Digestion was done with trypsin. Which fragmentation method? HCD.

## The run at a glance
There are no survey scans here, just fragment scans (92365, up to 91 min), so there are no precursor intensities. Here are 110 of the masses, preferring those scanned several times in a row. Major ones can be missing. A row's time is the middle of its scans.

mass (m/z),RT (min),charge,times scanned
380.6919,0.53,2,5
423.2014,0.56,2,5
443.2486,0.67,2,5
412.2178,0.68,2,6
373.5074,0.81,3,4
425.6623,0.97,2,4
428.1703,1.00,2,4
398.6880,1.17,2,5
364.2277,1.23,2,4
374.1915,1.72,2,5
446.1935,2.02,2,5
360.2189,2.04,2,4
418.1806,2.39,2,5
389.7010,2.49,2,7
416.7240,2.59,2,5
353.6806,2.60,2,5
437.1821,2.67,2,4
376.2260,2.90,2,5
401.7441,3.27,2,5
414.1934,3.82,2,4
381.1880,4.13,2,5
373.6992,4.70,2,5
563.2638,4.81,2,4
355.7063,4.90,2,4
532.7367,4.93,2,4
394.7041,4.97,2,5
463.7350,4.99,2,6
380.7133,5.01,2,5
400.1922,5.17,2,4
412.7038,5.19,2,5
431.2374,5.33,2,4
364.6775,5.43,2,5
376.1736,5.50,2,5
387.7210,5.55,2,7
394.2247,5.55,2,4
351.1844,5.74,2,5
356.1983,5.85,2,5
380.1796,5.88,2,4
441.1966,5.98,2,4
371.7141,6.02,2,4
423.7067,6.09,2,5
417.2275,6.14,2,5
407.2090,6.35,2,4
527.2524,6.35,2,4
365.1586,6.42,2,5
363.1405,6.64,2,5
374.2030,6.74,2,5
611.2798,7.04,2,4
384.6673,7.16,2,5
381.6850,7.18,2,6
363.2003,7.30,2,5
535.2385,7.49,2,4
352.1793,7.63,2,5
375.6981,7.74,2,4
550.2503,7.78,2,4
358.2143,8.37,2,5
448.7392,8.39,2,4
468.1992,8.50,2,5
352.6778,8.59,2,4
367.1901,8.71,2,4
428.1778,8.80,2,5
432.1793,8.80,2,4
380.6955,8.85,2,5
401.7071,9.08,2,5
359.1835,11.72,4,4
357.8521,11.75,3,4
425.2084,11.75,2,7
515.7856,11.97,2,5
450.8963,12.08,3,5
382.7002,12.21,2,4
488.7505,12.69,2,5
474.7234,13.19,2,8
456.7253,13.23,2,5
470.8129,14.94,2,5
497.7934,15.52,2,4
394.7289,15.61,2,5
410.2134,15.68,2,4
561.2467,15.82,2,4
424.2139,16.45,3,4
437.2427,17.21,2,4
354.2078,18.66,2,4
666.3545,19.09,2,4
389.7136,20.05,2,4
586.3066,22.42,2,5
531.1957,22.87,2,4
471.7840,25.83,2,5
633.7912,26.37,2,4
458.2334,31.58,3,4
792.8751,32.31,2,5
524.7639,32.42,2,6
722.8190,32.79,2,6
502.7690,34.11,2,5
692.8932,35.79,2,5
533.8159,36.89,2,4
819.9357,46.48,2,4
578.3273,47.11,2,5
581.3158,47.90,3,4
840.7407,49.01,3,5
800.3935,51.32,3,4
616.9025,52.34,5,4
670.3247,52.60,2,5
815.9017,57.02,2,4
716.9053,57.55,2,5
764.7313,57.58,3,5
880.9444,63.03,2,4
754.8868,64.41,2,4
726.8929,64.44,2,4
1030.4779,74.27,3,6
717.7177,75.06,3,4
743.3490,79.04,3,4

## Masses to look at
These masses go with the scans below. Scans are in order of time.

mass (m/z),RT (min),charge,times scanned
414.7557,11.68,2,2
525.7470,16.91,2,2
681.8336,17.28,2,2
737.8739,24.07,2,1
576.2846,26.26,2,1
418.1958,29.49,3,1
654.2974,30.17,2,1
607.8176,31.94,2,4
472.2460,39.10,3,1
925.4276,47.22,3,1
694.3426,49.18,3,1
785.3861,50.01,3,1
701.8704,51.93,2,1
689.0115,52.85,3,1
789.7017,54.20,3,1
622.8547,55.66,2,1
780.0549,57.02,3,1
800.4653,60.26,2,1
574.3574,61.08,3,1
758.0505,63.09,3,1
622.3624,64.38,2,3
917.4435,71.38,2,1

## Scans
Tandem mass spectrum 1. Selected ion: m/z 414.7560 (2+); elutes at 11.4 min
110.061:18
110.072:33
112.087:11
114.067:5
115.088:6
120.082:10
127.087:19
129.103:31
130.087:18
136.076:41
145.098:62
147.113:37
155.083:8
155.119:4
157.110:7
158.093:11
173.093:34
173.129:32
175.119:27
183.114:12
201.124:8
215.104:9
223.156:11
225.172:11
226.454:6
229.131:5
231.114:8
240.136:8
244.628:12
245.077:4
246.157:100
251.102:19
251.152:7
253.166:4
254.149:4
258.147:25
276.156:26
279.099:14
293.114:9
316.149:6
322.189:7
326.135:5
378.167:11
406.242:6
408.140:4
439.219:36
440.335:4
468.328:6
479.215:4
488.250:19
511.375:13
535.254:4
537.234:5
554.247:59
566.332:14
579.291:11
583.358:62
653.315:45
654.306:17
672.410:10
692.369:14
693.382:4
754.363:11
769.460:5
Match: RIVVDAR
Est. probability: 0.75
Competing matches: RVVIDAR [0.10]
Another sequence also explains some of the peaks.
Fragment matches, taking the likeliest candidate:
112.087: R-NH3 immonium
157.110: y1-H2O
158.093: y1-NH3
175.119: y1
229.131: y2-NH3
246.157: y2
253.166: b2-NH3
406.242: p-NH3 2+
440.335: a4
468.328: b4
566.332: b5-NH3
583.358: b5
672.410: y6

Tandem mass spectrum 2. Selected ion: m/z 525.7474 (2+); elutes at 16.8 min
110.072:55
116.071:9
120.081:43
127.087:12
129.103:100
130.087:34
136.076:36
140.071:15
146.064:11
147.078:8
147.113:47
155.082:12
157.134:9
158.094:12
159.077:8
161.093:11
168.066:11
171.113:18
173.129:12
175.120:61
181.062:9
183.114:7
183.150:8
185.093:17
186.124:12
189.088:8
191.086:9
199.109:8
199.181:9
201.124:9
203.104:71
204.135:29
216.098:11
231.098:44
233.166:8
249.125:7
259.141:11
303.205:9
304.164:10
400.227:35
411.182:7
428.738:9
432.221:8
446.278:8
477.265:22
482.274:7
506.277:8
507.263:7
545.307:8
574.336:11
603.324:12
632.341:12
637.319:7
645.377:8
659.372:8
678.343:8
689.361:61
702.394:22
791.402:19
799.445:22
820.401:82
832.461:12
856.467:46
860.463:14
Match: TEMGSLQER
Est. probability: 0.99
Competing matches: none close
Fragment matches:
158.094: y1-NH3
175.120: y1
203.104: a2
231.098: b2
304.164: y2
432.221: y3
545.307: y4
632.341: y5
689.361: y6
820.401: y7

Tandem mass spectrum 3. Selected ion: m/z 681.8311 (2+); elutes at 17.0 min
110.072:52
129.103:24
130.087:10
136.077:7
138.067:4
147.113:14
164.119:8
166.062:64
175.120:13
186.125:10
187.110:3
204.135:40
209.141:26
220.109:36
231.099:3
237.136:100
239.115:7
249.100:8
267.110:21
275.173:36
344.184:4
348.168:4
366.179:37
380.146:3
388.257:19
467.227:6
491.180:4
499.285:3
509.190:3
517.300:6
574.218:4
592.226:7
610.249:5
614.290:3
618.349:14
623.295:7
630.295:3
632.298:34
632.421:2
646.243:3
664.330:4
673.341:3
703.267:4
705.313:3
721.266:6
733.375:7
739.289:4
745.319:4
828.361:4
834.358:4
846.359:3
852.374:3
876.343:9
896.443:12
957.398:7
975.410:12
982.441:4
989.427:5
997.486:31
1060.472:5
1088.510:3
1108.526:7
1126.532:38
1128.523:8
Match: VHETYDTELAGK
Est. probability: 0.99
Competing matches: none close
Fragment matches:
110.072: H immonium
129.103: y1-H2O
130.087: y1-NH3
136.077: Y immonium
147.113: y1
186.125: y2-H2O
187.110: y2-NH3
204.135: y2
209.141: a2
231.099: internal ET
237.136: b2
239.115: internal HE-CO
249.100: internal HE-H2O
267.110: internal HE
275.173: y3
344.184: internal TEL
348.168: b3-H2O
366.179: b3
380.146: internal TYD
388.257: y4
467.227: b4
499.285: y5-H2O
509.190: internal ETYD
517.300: y5
618.349: y6
623.295: y11-H2O 2+
630.295: b5
632.298: y11 2+
733.375: y7
745.319: b6
828.361: b7-H2O
846.359: b7
896.443: y8
957.398: b8-H2O
975.410: b8
997.486: y9
1108.526: y10-H2O
1126.532: y10

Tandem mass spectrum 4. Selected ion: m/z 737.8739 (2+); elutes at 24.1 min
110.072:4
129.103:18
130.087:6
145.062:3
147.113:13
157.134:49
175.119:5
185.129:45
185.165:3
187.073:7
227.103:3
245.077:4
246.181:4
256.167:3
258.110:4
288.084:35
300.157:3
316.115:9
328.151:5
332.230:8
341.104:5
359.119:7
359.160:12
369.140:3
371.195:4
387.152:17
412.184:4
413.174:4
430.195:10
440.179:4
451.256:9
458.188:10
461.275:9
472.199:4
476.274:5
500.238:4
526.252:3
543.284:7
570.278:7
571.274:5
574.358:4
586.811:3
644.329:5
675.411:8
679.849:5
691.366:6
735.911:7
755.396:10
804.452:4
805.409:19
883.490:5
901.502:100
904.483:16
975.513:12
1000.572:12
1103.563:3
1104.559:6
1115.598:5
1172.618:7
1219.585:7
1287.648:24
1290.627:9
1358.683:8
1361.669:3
Match: LAADEAVNSQTEVK
Est. probability: 0.99
Competing matches: none close
Fragment matches:
129.103: y1-H2O
130.087: y1-NH3
147.113: y1
157.134: a2
185.129: b2
246.181: y2
256.167: b3
258.110: internal AAD
300.157: internal EAV
316.115: internal ADE
359.160: internal QTE
371.195: b4
387.152: internal AADE
476.274: y4
500.238: b5
543.284: a6
571.274: b6
691.366: y6
805.409: y7
904.483: y8
975.513: y9
1104.559: y10
1219.585: y11
1290.627: y12
1361.669: y13

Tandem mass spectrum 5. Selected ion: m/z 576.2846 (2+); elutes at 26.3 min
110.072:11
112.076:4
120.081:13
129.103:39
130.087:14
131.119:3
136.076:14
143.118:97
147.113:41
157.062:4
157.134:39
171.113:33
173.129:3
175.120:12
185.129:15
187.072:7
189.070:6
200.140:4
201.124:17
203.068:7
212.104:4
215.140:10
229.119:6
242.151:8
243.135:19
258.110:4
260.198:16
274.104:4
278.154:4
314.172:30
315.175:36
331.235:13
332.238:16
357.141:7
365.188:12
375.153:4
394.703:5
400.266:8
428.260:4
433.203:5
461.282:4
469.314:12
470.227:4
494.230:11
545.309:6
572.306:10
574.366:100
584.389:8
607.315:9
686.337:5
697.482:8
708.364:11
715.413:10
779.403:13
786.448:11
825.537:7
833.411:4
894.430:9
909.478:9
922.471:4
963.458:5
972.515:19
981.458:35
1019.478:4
Match: AVSDATIESMK
Est. probability: 0.99
Competing matches: none close
Fragment matches:
129.103: y1-H2O
130.087: y1-NH3
143.118: a2
147.113: y1
171.113: b2
274.104: internal SDA
278.154: y2
365.188: y3
375.153: internal SDAT
494.230: y4
607.315: y5
708.364: y6
779.403: y7
894.430: y8
963.458: y9-H2O
981.458: y9

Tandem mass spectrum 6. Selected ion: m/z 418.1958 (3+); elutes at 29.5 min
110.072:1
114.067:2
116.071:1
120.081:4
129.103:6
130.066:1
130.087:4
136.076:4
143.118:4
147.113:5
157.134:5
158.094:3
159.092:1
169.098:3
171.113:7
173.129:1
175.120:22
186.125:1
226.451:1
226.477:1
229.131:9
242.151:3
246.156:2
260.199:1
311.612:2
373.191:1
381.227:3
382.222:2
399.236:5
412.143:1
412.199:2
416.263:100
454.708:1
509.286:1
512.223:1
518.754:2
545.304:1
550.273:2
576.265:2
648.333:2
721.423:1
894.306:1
Match: TDNVPEEAVIK plus a calcium ion in place of two protons (+37.947 Da), site not determined
Est. probability: 0.40
Competing matches: anything else [0.60]
Fragment matches:
129.103: y1-H2O
130.087: y1-NH3
147.113: y1
260.199: y2
412.199: y7 2+
518.754: y9 2+
576.265: y10 2+
894.306: b8

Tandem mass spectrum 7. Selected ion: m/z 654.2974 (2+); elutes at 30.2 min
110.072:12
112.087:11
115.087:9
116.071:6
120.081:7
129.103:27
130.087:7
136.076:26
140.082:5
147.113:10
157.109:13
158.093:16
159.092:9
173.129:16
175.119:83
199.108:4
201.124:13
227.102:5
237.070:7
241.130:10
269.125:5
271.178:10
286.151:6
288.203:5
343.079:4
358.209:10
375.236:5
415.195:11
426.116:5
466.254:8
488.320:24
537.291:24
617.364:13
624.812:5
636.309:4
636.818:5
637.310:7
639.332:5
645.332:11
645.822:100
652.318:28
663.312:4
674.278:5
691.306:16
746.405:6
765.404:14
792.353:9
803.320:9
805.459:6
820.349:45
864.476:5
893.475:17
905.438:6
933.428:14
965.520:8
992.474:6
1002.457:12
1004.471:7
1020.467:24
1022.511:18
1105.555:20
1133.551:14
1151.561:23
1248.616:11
Match: not identified

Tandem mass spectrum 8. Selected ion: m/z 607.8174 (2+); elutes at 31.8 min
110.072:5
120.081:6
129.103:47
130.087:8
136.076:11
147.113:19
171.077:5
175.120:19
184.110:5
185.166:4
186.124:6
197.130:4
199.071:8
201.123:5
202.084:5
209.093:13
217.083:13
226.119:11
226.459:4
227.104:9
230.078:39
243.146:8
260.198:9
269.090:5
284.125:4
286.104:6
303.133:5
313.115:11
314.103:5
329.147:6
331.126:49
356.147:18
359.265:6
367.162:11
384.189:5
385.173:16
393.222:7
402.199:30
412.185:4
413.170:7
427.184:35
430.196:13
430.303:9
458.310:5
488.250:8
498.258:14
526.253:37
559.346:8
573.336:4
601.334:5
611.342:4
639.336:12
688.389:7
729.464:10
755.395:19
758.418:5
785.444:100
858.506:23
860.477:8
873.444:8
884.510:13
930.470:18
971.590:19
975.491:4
Match: TDNVPEEAVIK
Est. probability: 0.99
Competing matches: none close
Fragment matches:
129.103: y1-H2O
130.087: y1-NH3
147.113: y1
199.071: b2-H2O
217.083: b2
260.198: y2
303.133: a3
313.115: b3-H2O
314.103: b3-NH3
329.147: internal DNV
331.126: b3
356.147: internal PEE
359.265: y3
393.222: y7 2+
402.199: a4
412.185: b4-H2O
413.170: b4-NH3
427.184: internal PEEA
430.196: b4
430.303: y4
526.253: internal PEEAV
559.346: y5
639.336: internal PEEAVI
688.389: y6
785.444: y7
884.510: y8

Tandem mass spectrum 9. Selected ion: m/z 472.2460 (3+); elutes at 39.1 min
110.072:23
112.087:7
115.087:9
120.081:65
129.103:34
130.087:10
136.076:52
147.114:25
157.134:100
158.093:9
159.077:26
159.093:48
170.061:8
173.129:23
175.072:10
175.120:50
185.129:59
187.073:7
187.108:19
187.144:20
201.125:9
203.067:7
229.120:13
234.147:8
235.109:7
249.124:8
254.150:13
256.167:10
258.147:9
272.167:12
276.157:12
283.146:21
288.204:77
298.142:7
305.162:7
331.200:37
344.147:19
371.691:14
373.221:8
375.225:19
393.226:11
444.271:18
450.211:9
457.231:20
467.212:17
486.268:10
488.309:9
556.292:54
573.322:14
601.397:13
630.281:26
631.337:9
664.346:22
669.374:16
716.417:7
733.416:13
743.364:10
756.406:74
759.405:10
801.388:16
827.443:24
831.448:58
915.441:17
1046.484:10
Match: LAALMNHNFDLR
Est. probability: 0.99
Competing matches: none close
Fragment matches:
110.072: H immonium
112.087: R-NH3 immonium
120.081: F immonium
157.134: a2
158.093: y1-NH3
175.120: y1
185.129: b2
256.167: b3
288.204: y2
664.346: y5
915.441: y7
1046.484: y8

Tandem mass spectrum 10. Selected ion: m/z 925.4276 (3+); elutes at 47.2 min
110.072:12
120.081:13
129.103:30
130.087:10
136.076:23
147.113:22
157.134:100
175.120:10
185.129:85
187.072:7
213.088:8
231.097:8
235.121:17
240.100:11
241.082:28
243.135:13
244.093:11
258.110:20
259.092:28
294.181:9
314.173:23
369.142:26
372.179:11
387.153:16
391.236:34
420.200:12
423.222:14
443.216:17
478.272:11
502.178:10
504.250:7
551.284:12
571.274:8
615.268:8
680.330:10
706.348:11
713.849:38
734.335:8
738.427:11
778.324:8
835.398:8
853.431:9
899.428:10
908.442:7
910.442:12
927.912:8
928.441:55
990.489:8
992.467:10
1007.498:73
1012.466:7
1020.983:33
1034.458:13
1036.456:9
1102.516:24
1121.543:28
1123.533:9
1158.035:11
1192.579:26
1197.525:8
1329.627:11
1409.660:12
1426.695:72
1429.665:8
Match: ALEEQYGGEEELPHANPGFNNSPFK
Est. probability: 0.99
Competing matches: none close
Fragment matches:
110.072: H immonium
120.081: F immonium
129.103: y1-H2O
130.087: y1-NH3
136.076: Y immonium
147.113: y1
157.134: a2
185.129: b2
187.072: internal GE
231.097: internal EE-CO
235.121: internal PH
240.100: internal EQ-H2O
241.082: internal EE-H2O
243.135: internal LE
244.093: internal GGE
258.110: internal EQ
259.092: internal EE
294.181: y2
314.173: b3
369.142: internal EEQ-H2O
372.179: internal LEE
387.153: internal EEQ
391.236: y3
420.200: internal PHAN
443.216: b4
478.272: y4
504.250: y9 2+
571.274: b5
706.348: y6
713.849: y13 2+
734.335: b6
853.431: y7
899.428: y16 2+
910.442: y8
992.467: y18 2+
1007.498: y9
1012.466: y19-NH3 2+
1020.983: y19 2+
1102.516: y20 2+
1121.543: y10
1158.035: y21-NH3 2+
1192.579: y11
1329.627: y12
1409.660: y13-NH3
1426.695: y13

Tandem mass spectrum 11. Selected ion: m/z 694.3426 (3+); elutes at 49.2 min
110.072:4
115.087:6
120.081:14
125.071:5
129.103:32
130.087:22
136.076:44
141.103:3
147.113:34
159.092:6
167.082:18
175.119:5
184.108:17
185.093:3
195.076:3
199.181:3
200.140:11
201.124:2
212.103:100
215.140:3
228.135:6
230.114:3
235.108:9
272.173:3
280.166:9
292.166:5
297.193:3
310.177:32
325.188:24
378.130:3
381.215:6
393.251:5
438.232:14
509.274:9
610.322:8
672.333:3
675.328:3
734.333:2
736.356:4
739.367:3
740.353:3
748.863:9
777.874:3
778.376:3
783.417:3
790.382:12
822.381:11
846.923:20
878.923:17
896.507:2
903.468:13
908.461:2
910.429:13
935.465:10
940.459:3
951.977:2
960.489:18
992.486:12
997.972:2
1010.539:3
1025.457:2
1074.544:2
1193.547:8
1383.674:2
Match: PNILM(+15.99)FRPADGNETAGAYK
Est. probability: 0.99
Competing matches: none close
Fragment matches:
120.081: F immonium
129.103: y1-H2O
130.087: y1-NH3
136.076: Y immonium
147.113: y1
184.108: a2
195.076: b2-NH3
200.140: internal NI-CO
212.103: b2
228.135: internal NI
230.114: internal TAG
235.108: internal AY
292.166: y2-H2O
297.193: a3
310.177: y2
325.188: b3
381.215: y3
438.232: y4
509.274: y5
610.322: y6
675.328: y13 2+
736.356: b13 2+
739.367: y7
740.353: y14-NH3 2+
748.863: y14 2+
777.874: b14-H2O 2+
778.376: b14-H2O 2+ isotope
846.923: y16-CH4SO 2+
878.923: y16 2+
903.468: y17-CH4SO 2+
910.429: y9
935.465: y17 2+
960.489: y18-CH4SO 2+
992.486: y18 2+
1025.457: y10
1193.547: y12

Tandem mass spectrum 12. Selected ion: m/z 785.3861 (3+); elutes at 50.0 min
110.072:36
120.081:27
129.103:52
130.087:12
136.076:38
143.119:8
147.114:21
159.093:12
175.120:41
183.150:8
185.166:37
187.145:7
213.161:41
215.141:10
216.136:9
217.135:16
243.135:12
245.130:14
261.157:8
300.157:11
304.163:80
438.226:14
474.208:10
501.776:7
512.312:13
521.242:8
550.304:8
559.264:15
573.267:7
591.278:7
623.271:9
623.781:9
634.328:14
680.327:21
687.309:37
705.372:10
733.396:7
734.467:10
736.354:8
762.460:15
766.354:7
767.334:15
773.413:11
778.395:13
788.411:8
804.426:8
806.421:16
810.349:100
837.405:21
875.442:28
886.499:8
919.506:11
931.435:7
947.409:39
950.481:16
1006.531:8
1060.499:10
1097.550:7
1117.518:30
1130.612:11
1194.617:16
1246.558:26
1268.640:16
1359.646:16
Match: SKSELEQEQTPFLTLDM(+15.99)VDK
Est. probability: 0.90
Competing matches: none close
Fragment matches:
120.081: F immonium
129.103: y1-H2O
130.087: y1-NH3
147.114: y1
216.136: b2
521.242: b9-H2O 2+
623.271: y5
736.354: y6
837.405: y7
931.435: b8
950.481: y8
1097.550: y9
1130.612: y10-CH4SO
1194.617: y10

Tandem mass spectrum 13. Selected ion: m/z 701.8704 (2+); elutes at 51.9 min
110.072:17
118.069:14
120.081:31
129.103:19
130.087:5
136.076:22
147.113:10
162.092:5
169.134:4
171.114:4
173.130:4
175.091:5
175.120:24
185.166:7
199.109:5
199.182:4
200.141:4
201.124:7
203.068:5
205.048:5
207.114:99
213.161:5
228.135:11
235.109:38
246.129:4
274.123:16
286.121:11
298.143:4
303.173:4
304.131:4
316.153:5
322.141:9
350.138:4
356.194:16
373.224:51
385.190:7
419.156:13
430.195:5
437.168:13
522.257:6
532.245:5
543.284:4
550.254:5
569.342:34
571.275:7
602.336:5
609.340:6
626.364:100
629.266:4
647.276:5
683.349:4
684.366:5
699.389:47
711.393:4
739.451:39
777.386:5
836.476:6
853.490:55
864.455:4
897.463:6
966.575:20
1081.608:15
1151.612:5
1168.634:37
Match: SFSDLNLGPVPTR
Est. probability: 0.99
Competing matches: none close
Fragment matches:
120.081: F immonium
171.114: internal LG
175.120: y1
199.109: internal PT
200.141: internal LN-CO
203.068: internal SD
207.114: a2
228.135: internal LN
235.109: b2
298.143: internal SDL-H2O
304.131: b3-H2O
316.153: internal SDL
322.141: b3
350.138: internal FSD
356.194: y3-NH3
373.224: y3
419.156: b4-H2O
430.195: internal SDLN
437.168: b4
522.257: a5
532.245: b5-H2O
550.254: b5
569.342: y5
609.340: y6-NH3
626.364: y6
647.276: b6-NH3
739.451: y7
777.386: b7
836.476: y8-NH3
853.490: y8
966.575: y9
1081.608: y10
1151.612: y11-NH3
1168.634: y11

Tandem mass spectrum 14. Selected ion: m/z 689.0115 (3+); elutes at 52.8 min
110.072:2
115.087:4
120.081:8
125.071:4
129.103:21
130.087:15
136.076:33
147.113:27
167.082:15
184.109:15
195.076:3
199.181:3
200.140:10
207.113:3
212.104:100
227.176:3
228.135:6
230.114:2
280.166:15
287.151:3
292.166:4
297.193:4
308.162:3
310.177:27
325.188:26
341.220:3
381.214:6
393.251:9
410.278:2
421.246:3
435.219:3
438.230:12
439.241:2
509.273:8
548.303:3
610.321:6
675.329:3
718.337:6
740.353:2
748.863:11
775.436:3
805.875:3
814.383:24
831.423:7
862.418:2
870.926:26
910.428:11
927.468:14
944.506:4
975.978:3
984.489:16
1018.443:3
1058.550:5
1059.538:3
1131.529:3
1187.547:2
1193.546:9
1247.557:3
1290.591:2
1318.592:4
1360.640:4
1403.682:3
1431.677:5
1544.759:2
Compared with scan 11, this peptide measures about 15.99 Da lighter. Shared peaks include scan 11's y2, y3, y5, y6, y9, y12, y13 2+ and y14 2+. Shifted by that mass, divided by the ion's charge: scan 11's y16 2+ to 870.926, y17 2+ to 927.468, y18 2+ to 984.489.
Match: PNILMFRPADGNETAGAYK
Est. probability: 0.99
Competing matches: none close
Fragment matches:
120.081: F immonium
129.103: y1-H2O
130.087: y1-NH3
136.076: Y immonium
147.113: y1
184.109: a2
195.076: b2-NH3
199.181: internal IL-CO
200.140: internal NI-CO
212.104: b2
227.176: internal IL
228.135: internal NI
230.114: internal TAG
292.166: y2-H2O
297.193: a3
308.162: b3-NH3
310.177: y2
325.188: b3
341.220: internal NIL
381.214: y3
421.246: b4-NH3
435.219: internal MFR
509.273: y5
548.303: internal LMFR
610.321: y6
675.329: y13 2+
740.353: y14-NH3 2+
748.863: y14 2+
862.418: y16-NH3 2+
870.926: y16 2+
910.428: y9
927.468: y17 2+
975.978: y18-NH3 2+
984.489: y18 2+
1193.546: y12

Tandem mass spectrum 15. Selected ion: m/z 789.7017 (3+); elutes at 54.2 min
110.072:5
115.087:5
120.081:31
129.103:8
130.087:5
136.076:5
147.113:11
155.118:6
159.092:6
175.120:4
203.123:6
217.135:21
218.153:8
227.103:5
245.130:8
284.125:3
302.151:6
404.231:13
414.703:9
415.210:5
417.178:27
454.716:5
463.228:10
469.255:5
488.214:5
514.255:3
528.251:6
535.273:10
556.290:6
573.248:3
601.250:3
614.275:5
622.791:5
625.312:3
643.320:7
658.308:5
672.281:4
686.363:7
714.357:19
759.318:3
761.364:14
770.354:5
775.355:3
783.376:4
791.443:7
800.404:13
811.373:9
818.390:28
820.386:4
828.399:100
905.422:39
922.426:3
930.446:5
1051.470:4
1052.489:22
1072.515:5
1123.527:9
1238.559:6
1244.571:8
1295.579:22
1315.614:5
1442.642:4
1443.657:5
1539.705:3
Match: SRGPASSANPFGDAFSGPEMWAK
Est. probability: 0.99
Competing matches: none close
Fragment matches:
120.081: F immonium
129.103: y1-H2O
130.087: y1-NH3
147.113: y1
159.092: W immonium
217.135: internal PF-CO
218.153: y2
227.103: internal PE
245.130: internal PF
284.125: internal GPE
302.151: internal PFG
404.231: y3
414.703: b9 2+
417.178: internal PFGD
454.716: b10-NH3 2+
463.228: b10 2+
469.255: b5
488.214: internal PFGDA
528.251: b11-NH3 2+
535.273: y4
556.290: b6
614.275: b13-NH3 2+
622.791: b13 2+
625.312: b7-H2O
643.320: b7
658.308: b14 2+
686.363: a8
714.357: b8
761.364: y6
770.354: y14 2+
775.355: b16 2+
800.404: a9
811.373: b9-NH3
818.390: y7
828.399: b9
905.422: y8
1052.489: y9
1072.515: b11
1123.527: y10
1238.559: y11
1244.571: b13
1295.579: y12
1315.614: b14
1442.642: y13
1443.657: y13 isotope
1539.705: y14

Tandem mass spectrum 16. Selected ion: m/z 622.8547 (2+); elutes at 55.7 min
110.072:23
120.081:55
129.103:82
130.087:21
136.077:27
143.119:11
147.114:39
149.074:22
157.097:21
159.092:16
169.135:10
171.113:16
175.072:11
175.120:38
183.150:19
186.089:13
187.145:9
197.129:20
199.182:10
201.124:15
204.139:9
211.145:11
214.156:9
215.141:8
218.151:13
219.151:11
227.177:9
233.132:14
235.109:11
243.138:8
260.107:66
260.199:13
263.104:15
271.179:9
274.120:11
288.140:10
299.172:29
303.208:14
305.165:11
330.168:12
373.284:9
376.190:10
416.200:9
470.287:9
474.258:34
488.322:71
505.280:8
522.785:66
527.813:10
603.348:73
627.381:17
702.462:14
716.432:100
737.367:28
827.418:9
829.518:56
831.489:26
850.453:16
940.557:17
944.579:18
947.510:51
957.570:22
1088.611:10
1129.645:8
Match: GVMQILN(+0.98)TVIR
Est. probability: 0.99
Competing matches: none close
Fragment matches:
129.103: a2
157.097: b2
175.120: y1
271.179: y2-NH3
288.140: b3
330.168: internal LN(+0.98)T
416.200: b4
470.287: y8-H2O 2+
488.322: y4
603.348: y5
716.432: y6
829.518: y7
940.557: y8-NH3
957.570: y8
1088.611: y9

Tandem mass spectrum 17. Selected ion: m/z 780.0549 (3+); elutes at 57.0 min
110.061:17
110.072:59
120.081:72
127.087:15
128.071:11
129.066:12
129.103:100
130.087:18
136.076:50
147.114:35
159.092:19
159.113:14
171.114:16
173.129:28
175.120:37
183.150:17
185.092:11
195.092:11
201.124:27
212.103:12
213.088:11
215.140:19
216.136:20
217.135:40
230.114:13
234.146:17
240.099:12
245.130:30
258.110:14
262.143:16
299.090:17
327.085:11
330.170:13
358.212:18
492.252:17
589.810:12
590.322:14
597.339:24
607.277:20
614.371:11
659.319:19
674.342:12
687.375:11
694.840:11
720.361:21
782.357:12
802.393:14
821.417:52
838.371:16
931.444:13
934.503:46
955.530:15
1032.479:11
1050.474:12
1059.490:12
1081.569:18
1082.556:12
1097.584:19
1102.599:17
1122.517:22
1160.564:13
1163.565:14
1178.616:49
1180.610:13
Relative to scan 12, this peptide measures about 15.99 Da lighter. The peaks in common include that scan's b2, b8 and y1. Moved by the same mass: that scan's y5 to 607.277, y6 to 720.361, y7 to 821.417, y8 to 934.503, y9 to 1081.569.
Match: SKSELEQEQTPFLTLDMVDK
Est. probability: 0.99
Competing matches: none close
Fragment matches:
120.081: F immonium
129.103: y1-H2O
130.087: y1-NH3
147.114: y1
216.136: b2
262.143: y2
330.170: internal SEL
358.212: internal PFL
492.252: y4
589.810: y10 2+
607.277: y5
674.342: b6
687.375: internal PFLTLD
720.361: y6
802.393: b7
821.417: y7
931.444: b8
934.503: y8
1059.490: b9
1081.569: y9
1160.564: b10
1178.616: y10

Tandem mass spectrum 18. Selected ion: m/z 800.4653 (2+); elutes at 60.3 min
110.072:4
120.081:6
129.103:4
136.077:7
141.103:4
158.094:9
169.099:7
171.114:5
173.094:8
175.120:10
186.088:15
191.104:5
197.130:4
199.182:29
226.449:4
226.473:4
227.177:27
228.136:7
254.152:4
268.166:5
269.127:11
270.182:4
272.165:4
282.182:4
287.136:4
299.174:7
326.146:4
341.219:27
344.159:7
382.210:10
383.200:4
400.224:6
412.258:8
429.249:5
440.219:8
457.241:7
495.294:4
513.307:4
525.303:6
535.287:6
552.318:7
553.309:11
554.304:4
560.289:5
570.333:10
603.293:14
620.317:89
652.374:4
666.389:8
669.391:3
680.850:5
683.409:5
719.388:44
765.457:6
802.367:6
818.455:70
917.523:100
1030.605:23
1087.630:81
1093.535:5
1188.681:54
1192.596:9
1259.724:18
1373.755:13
Match: LLNATGIVVVPGSGFR
Est. probability: 0.99
Competing matches: none close
Fragment matches:
120.081: F immonium
158.094: y1-NH3
171.114: internal GI
173.094: internal AT
175.120: y1
186.088: internal NA
197.130: internal VP
199.182: a2
227.177: b2
228.136: internal LN
254.152: internal VPG
269.127: internal NAT-H2O
270.182: internal GIV
287.136: internal NAT
299.174: internal LNA
341.219: b3
344.159: internal NATG
400.224: internal LNAT
412.258: b4
495.294: b5-H2O
513.307: b5
552.318: b6-H2O
553.309: b6-NH3
570.333: b6
603.293: y6-NH3
620.317: y6
666.389: b7-NH3
683.409: b7
719.388: y7
765.457: b8-NH3
818.455: y8
917.523: y9
1030.605: y10
1087.630: y11
1188.681: y12
1259.724: y13
1373.755: y14

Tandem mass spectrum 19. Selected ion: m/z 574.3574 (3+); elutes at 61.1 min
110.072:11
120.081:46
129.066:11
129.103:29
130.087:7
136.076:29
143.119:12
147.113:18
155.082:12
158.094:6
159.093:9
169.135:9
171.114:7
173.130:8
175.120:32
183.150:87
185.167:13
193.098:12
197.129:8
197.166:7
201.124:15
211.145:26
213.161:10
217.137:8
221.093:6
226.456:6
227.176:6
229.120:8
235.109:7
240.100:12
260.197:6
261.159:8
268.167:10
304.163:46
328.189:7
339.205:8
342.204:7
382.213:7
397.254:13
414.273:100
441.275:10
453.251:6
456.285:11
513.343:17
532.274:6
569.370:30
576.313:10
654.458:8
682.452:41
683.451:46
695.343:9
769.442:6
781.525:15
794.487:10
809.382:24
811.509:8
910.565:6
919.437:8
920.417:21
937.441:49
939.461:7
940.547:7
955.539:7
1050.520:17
Match: KIVDILVEQGIVPGIK
Est. probability: 0.99
Competing matches: none close
Fragment matches:
129.103: y1-H2O
130.087: y1-NH3
147.113: y1
260.197: y2
268.167: internal PGI
328.189: internal IVD
342.204: internal DIL
414.273: y4
441.275: internal IVDI
456.285: b4
513.343: y5
569.370: b5
654.458: a6
682.452: b6
683.451: y7
781.525: b7
794.487: y8-NH3
811.509: y8
910.565: b8
940.547: y9

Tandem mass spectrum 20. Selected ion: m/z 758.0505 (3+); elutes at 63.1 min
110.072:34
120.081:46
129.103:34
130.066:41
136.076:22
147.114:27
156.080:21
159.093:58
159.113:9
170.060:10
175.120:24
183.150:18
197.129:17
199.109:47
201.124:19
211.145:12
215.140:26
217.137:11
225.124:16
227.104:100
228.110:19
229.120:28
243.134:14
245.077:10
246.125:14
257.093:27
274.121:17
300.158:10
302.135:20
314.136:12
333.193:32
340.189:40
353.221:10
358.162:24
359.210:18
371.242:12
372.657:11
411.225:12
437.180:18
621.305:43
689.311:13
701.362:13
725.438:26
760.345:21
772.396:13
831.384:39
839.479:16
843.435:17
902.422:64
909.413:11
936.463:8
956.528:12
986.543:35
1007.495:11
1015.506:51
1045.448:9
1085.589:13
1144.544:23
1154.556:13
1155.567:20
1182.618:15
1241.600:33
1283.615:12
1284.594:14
Match: no confident match

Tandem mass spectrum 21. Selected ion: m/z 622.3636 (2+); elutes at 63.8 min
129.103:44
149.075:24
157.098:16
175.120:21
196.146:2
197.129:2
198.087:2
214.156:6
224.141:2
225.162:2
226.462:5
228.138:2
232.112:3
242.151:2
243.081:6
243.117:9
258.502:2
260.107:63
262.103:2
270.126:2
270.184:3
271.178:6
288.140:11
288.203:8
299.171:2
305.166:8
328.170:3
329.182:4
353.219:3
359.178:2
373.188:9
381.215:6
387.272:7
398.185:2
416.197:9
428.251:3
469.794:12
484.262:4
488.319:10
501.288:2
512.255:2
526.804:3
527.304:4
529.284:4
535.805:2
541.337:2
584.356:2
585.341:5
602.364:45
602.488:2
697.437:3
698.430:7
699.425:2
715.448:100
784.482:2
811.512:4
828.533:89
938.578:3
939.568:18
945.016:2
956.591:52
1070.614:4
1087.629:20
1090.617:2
Match: GVMQILNTVIR
Est. probability: 0.50
Competing matches: GVMQILNSIIR [0.50]
Another sequence also explains some of the peaks.
Fragment matches, taking the likeliest candidate:
129.103: a2
157.098: b2
175.120: y1
214.156: internal QI-CO
232.112: internal MQ-CO
242.151: internal QI
260.107: internal MQ
270.126: b3-H2O
271.178: y2-NH3
288.140: b3
288.203: y2
329.182: internal LNT
359.178: internal VMQ
387.272: y3
398.185: b4-H2O
416.197: b4
428.251: internal LNTV
469.794: y8-H2O 2+
488.319: y4
501.288: a5
512.255: b5-NH3
529.284: b5
535.805: y9-NH3 2+
584.356: y5-H2O
585.341: y5-NH3
602.364: y5
697.437: y6-H2O
715.448: y6
811.512: y7-NH3
828.533: y7
938.578: y8-H2O
939.568: y8-NH3
956.591: y8
1070.614: y9-NH3
1087.629: y9

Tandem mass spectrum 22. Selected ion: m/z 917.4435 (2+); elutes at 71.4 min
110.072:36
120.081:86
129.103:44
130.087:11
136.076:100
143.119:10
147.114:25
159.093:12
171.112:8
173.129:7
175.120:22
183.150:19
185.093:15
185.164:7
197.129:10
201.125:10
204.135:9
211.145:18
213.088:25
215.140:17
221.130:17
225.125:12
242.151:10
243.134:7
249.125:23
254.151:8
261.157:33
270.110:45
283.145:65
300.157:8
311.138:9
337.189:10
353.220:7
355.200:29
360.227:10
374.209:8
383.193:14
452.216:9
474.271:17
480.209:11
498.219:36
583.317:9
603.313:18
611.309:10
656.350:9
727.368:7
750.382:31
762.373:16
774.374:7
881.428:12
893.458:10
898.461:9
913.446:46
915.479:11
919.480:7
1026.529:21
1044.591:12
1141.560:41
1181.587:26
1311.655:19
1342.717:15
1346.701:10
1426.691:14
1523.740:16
Match: YFPDGIDIYFENVGGK
Est. probability: 0.90
Competing matches: none close
Fragment matches:
120.081: F immonium
129.103: y1-H2O
130.087: y1-NH3
136.076: Y immonium
143.119: internal GI-CO
147.114: y1
171.112: internal GI
185.093: internal PD-CO
204.135: y2
213.088: internal PD
261.157: y3
270.110: internal PDG
283.145: a2
311.138: b2
360.227: y4
383.193: internal PDGI
474.271: y5
498.219: internal PDGID
603.313: y6
611.309: internal PDGIDI
750.382: y7
762.373: y14 2+
913.446: y8
1026.529: y9
1141.560: y10
1311.655: y12
1426.691: y13
1523.740: y14

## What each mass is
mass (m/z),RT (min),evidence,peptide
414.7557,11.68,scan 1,RIVVDAR (uncertain)
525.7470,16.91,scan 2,TEMGSLQER
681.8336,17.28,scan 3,VHETYDTELAGK
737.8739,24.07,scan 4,LAADEAVNSQTEVK
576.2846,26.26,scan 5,AVSDATIESMK
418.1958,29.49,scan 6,TDNVPEEAVIK with a calcium ion in place of two protons (+37.947 Da) (unlocalised) (only a guess)
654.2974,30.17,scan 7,not assigned
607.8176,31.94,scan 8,TDNVPEEAVIK
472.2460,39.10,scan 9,LAALMNHNFDLR
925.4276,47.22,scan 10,ALEEQYGGEEELPHANPGFNNSPFK
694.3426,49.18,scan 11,PNILM(+15.99)FRPADGNETAGAYK
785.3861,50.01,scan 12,SKSELEQEQTPFLTLDM(+15.99)VDK
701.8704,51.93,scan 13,SFSDLNLGPVPTR
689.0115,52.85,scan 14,PNILMFRPADGNETAGAYK
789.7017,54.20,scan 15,SRGPASSANPFGDAFSGPEMWAK
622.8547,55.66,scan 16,GVMQILN(+0.98)TVIR
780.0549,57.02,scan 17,SKSELEQEQTPFLTLDMVDK
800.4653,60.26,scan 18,LLNATGIVVVPGSGFR
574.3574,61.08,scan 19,KIVDILVEQGIVPGIK
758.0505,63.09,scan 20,not assigned
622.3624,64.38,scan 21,GVMQILNTVIR (only a guess)
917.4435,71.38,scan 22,YFPDGIDIYFENVGGK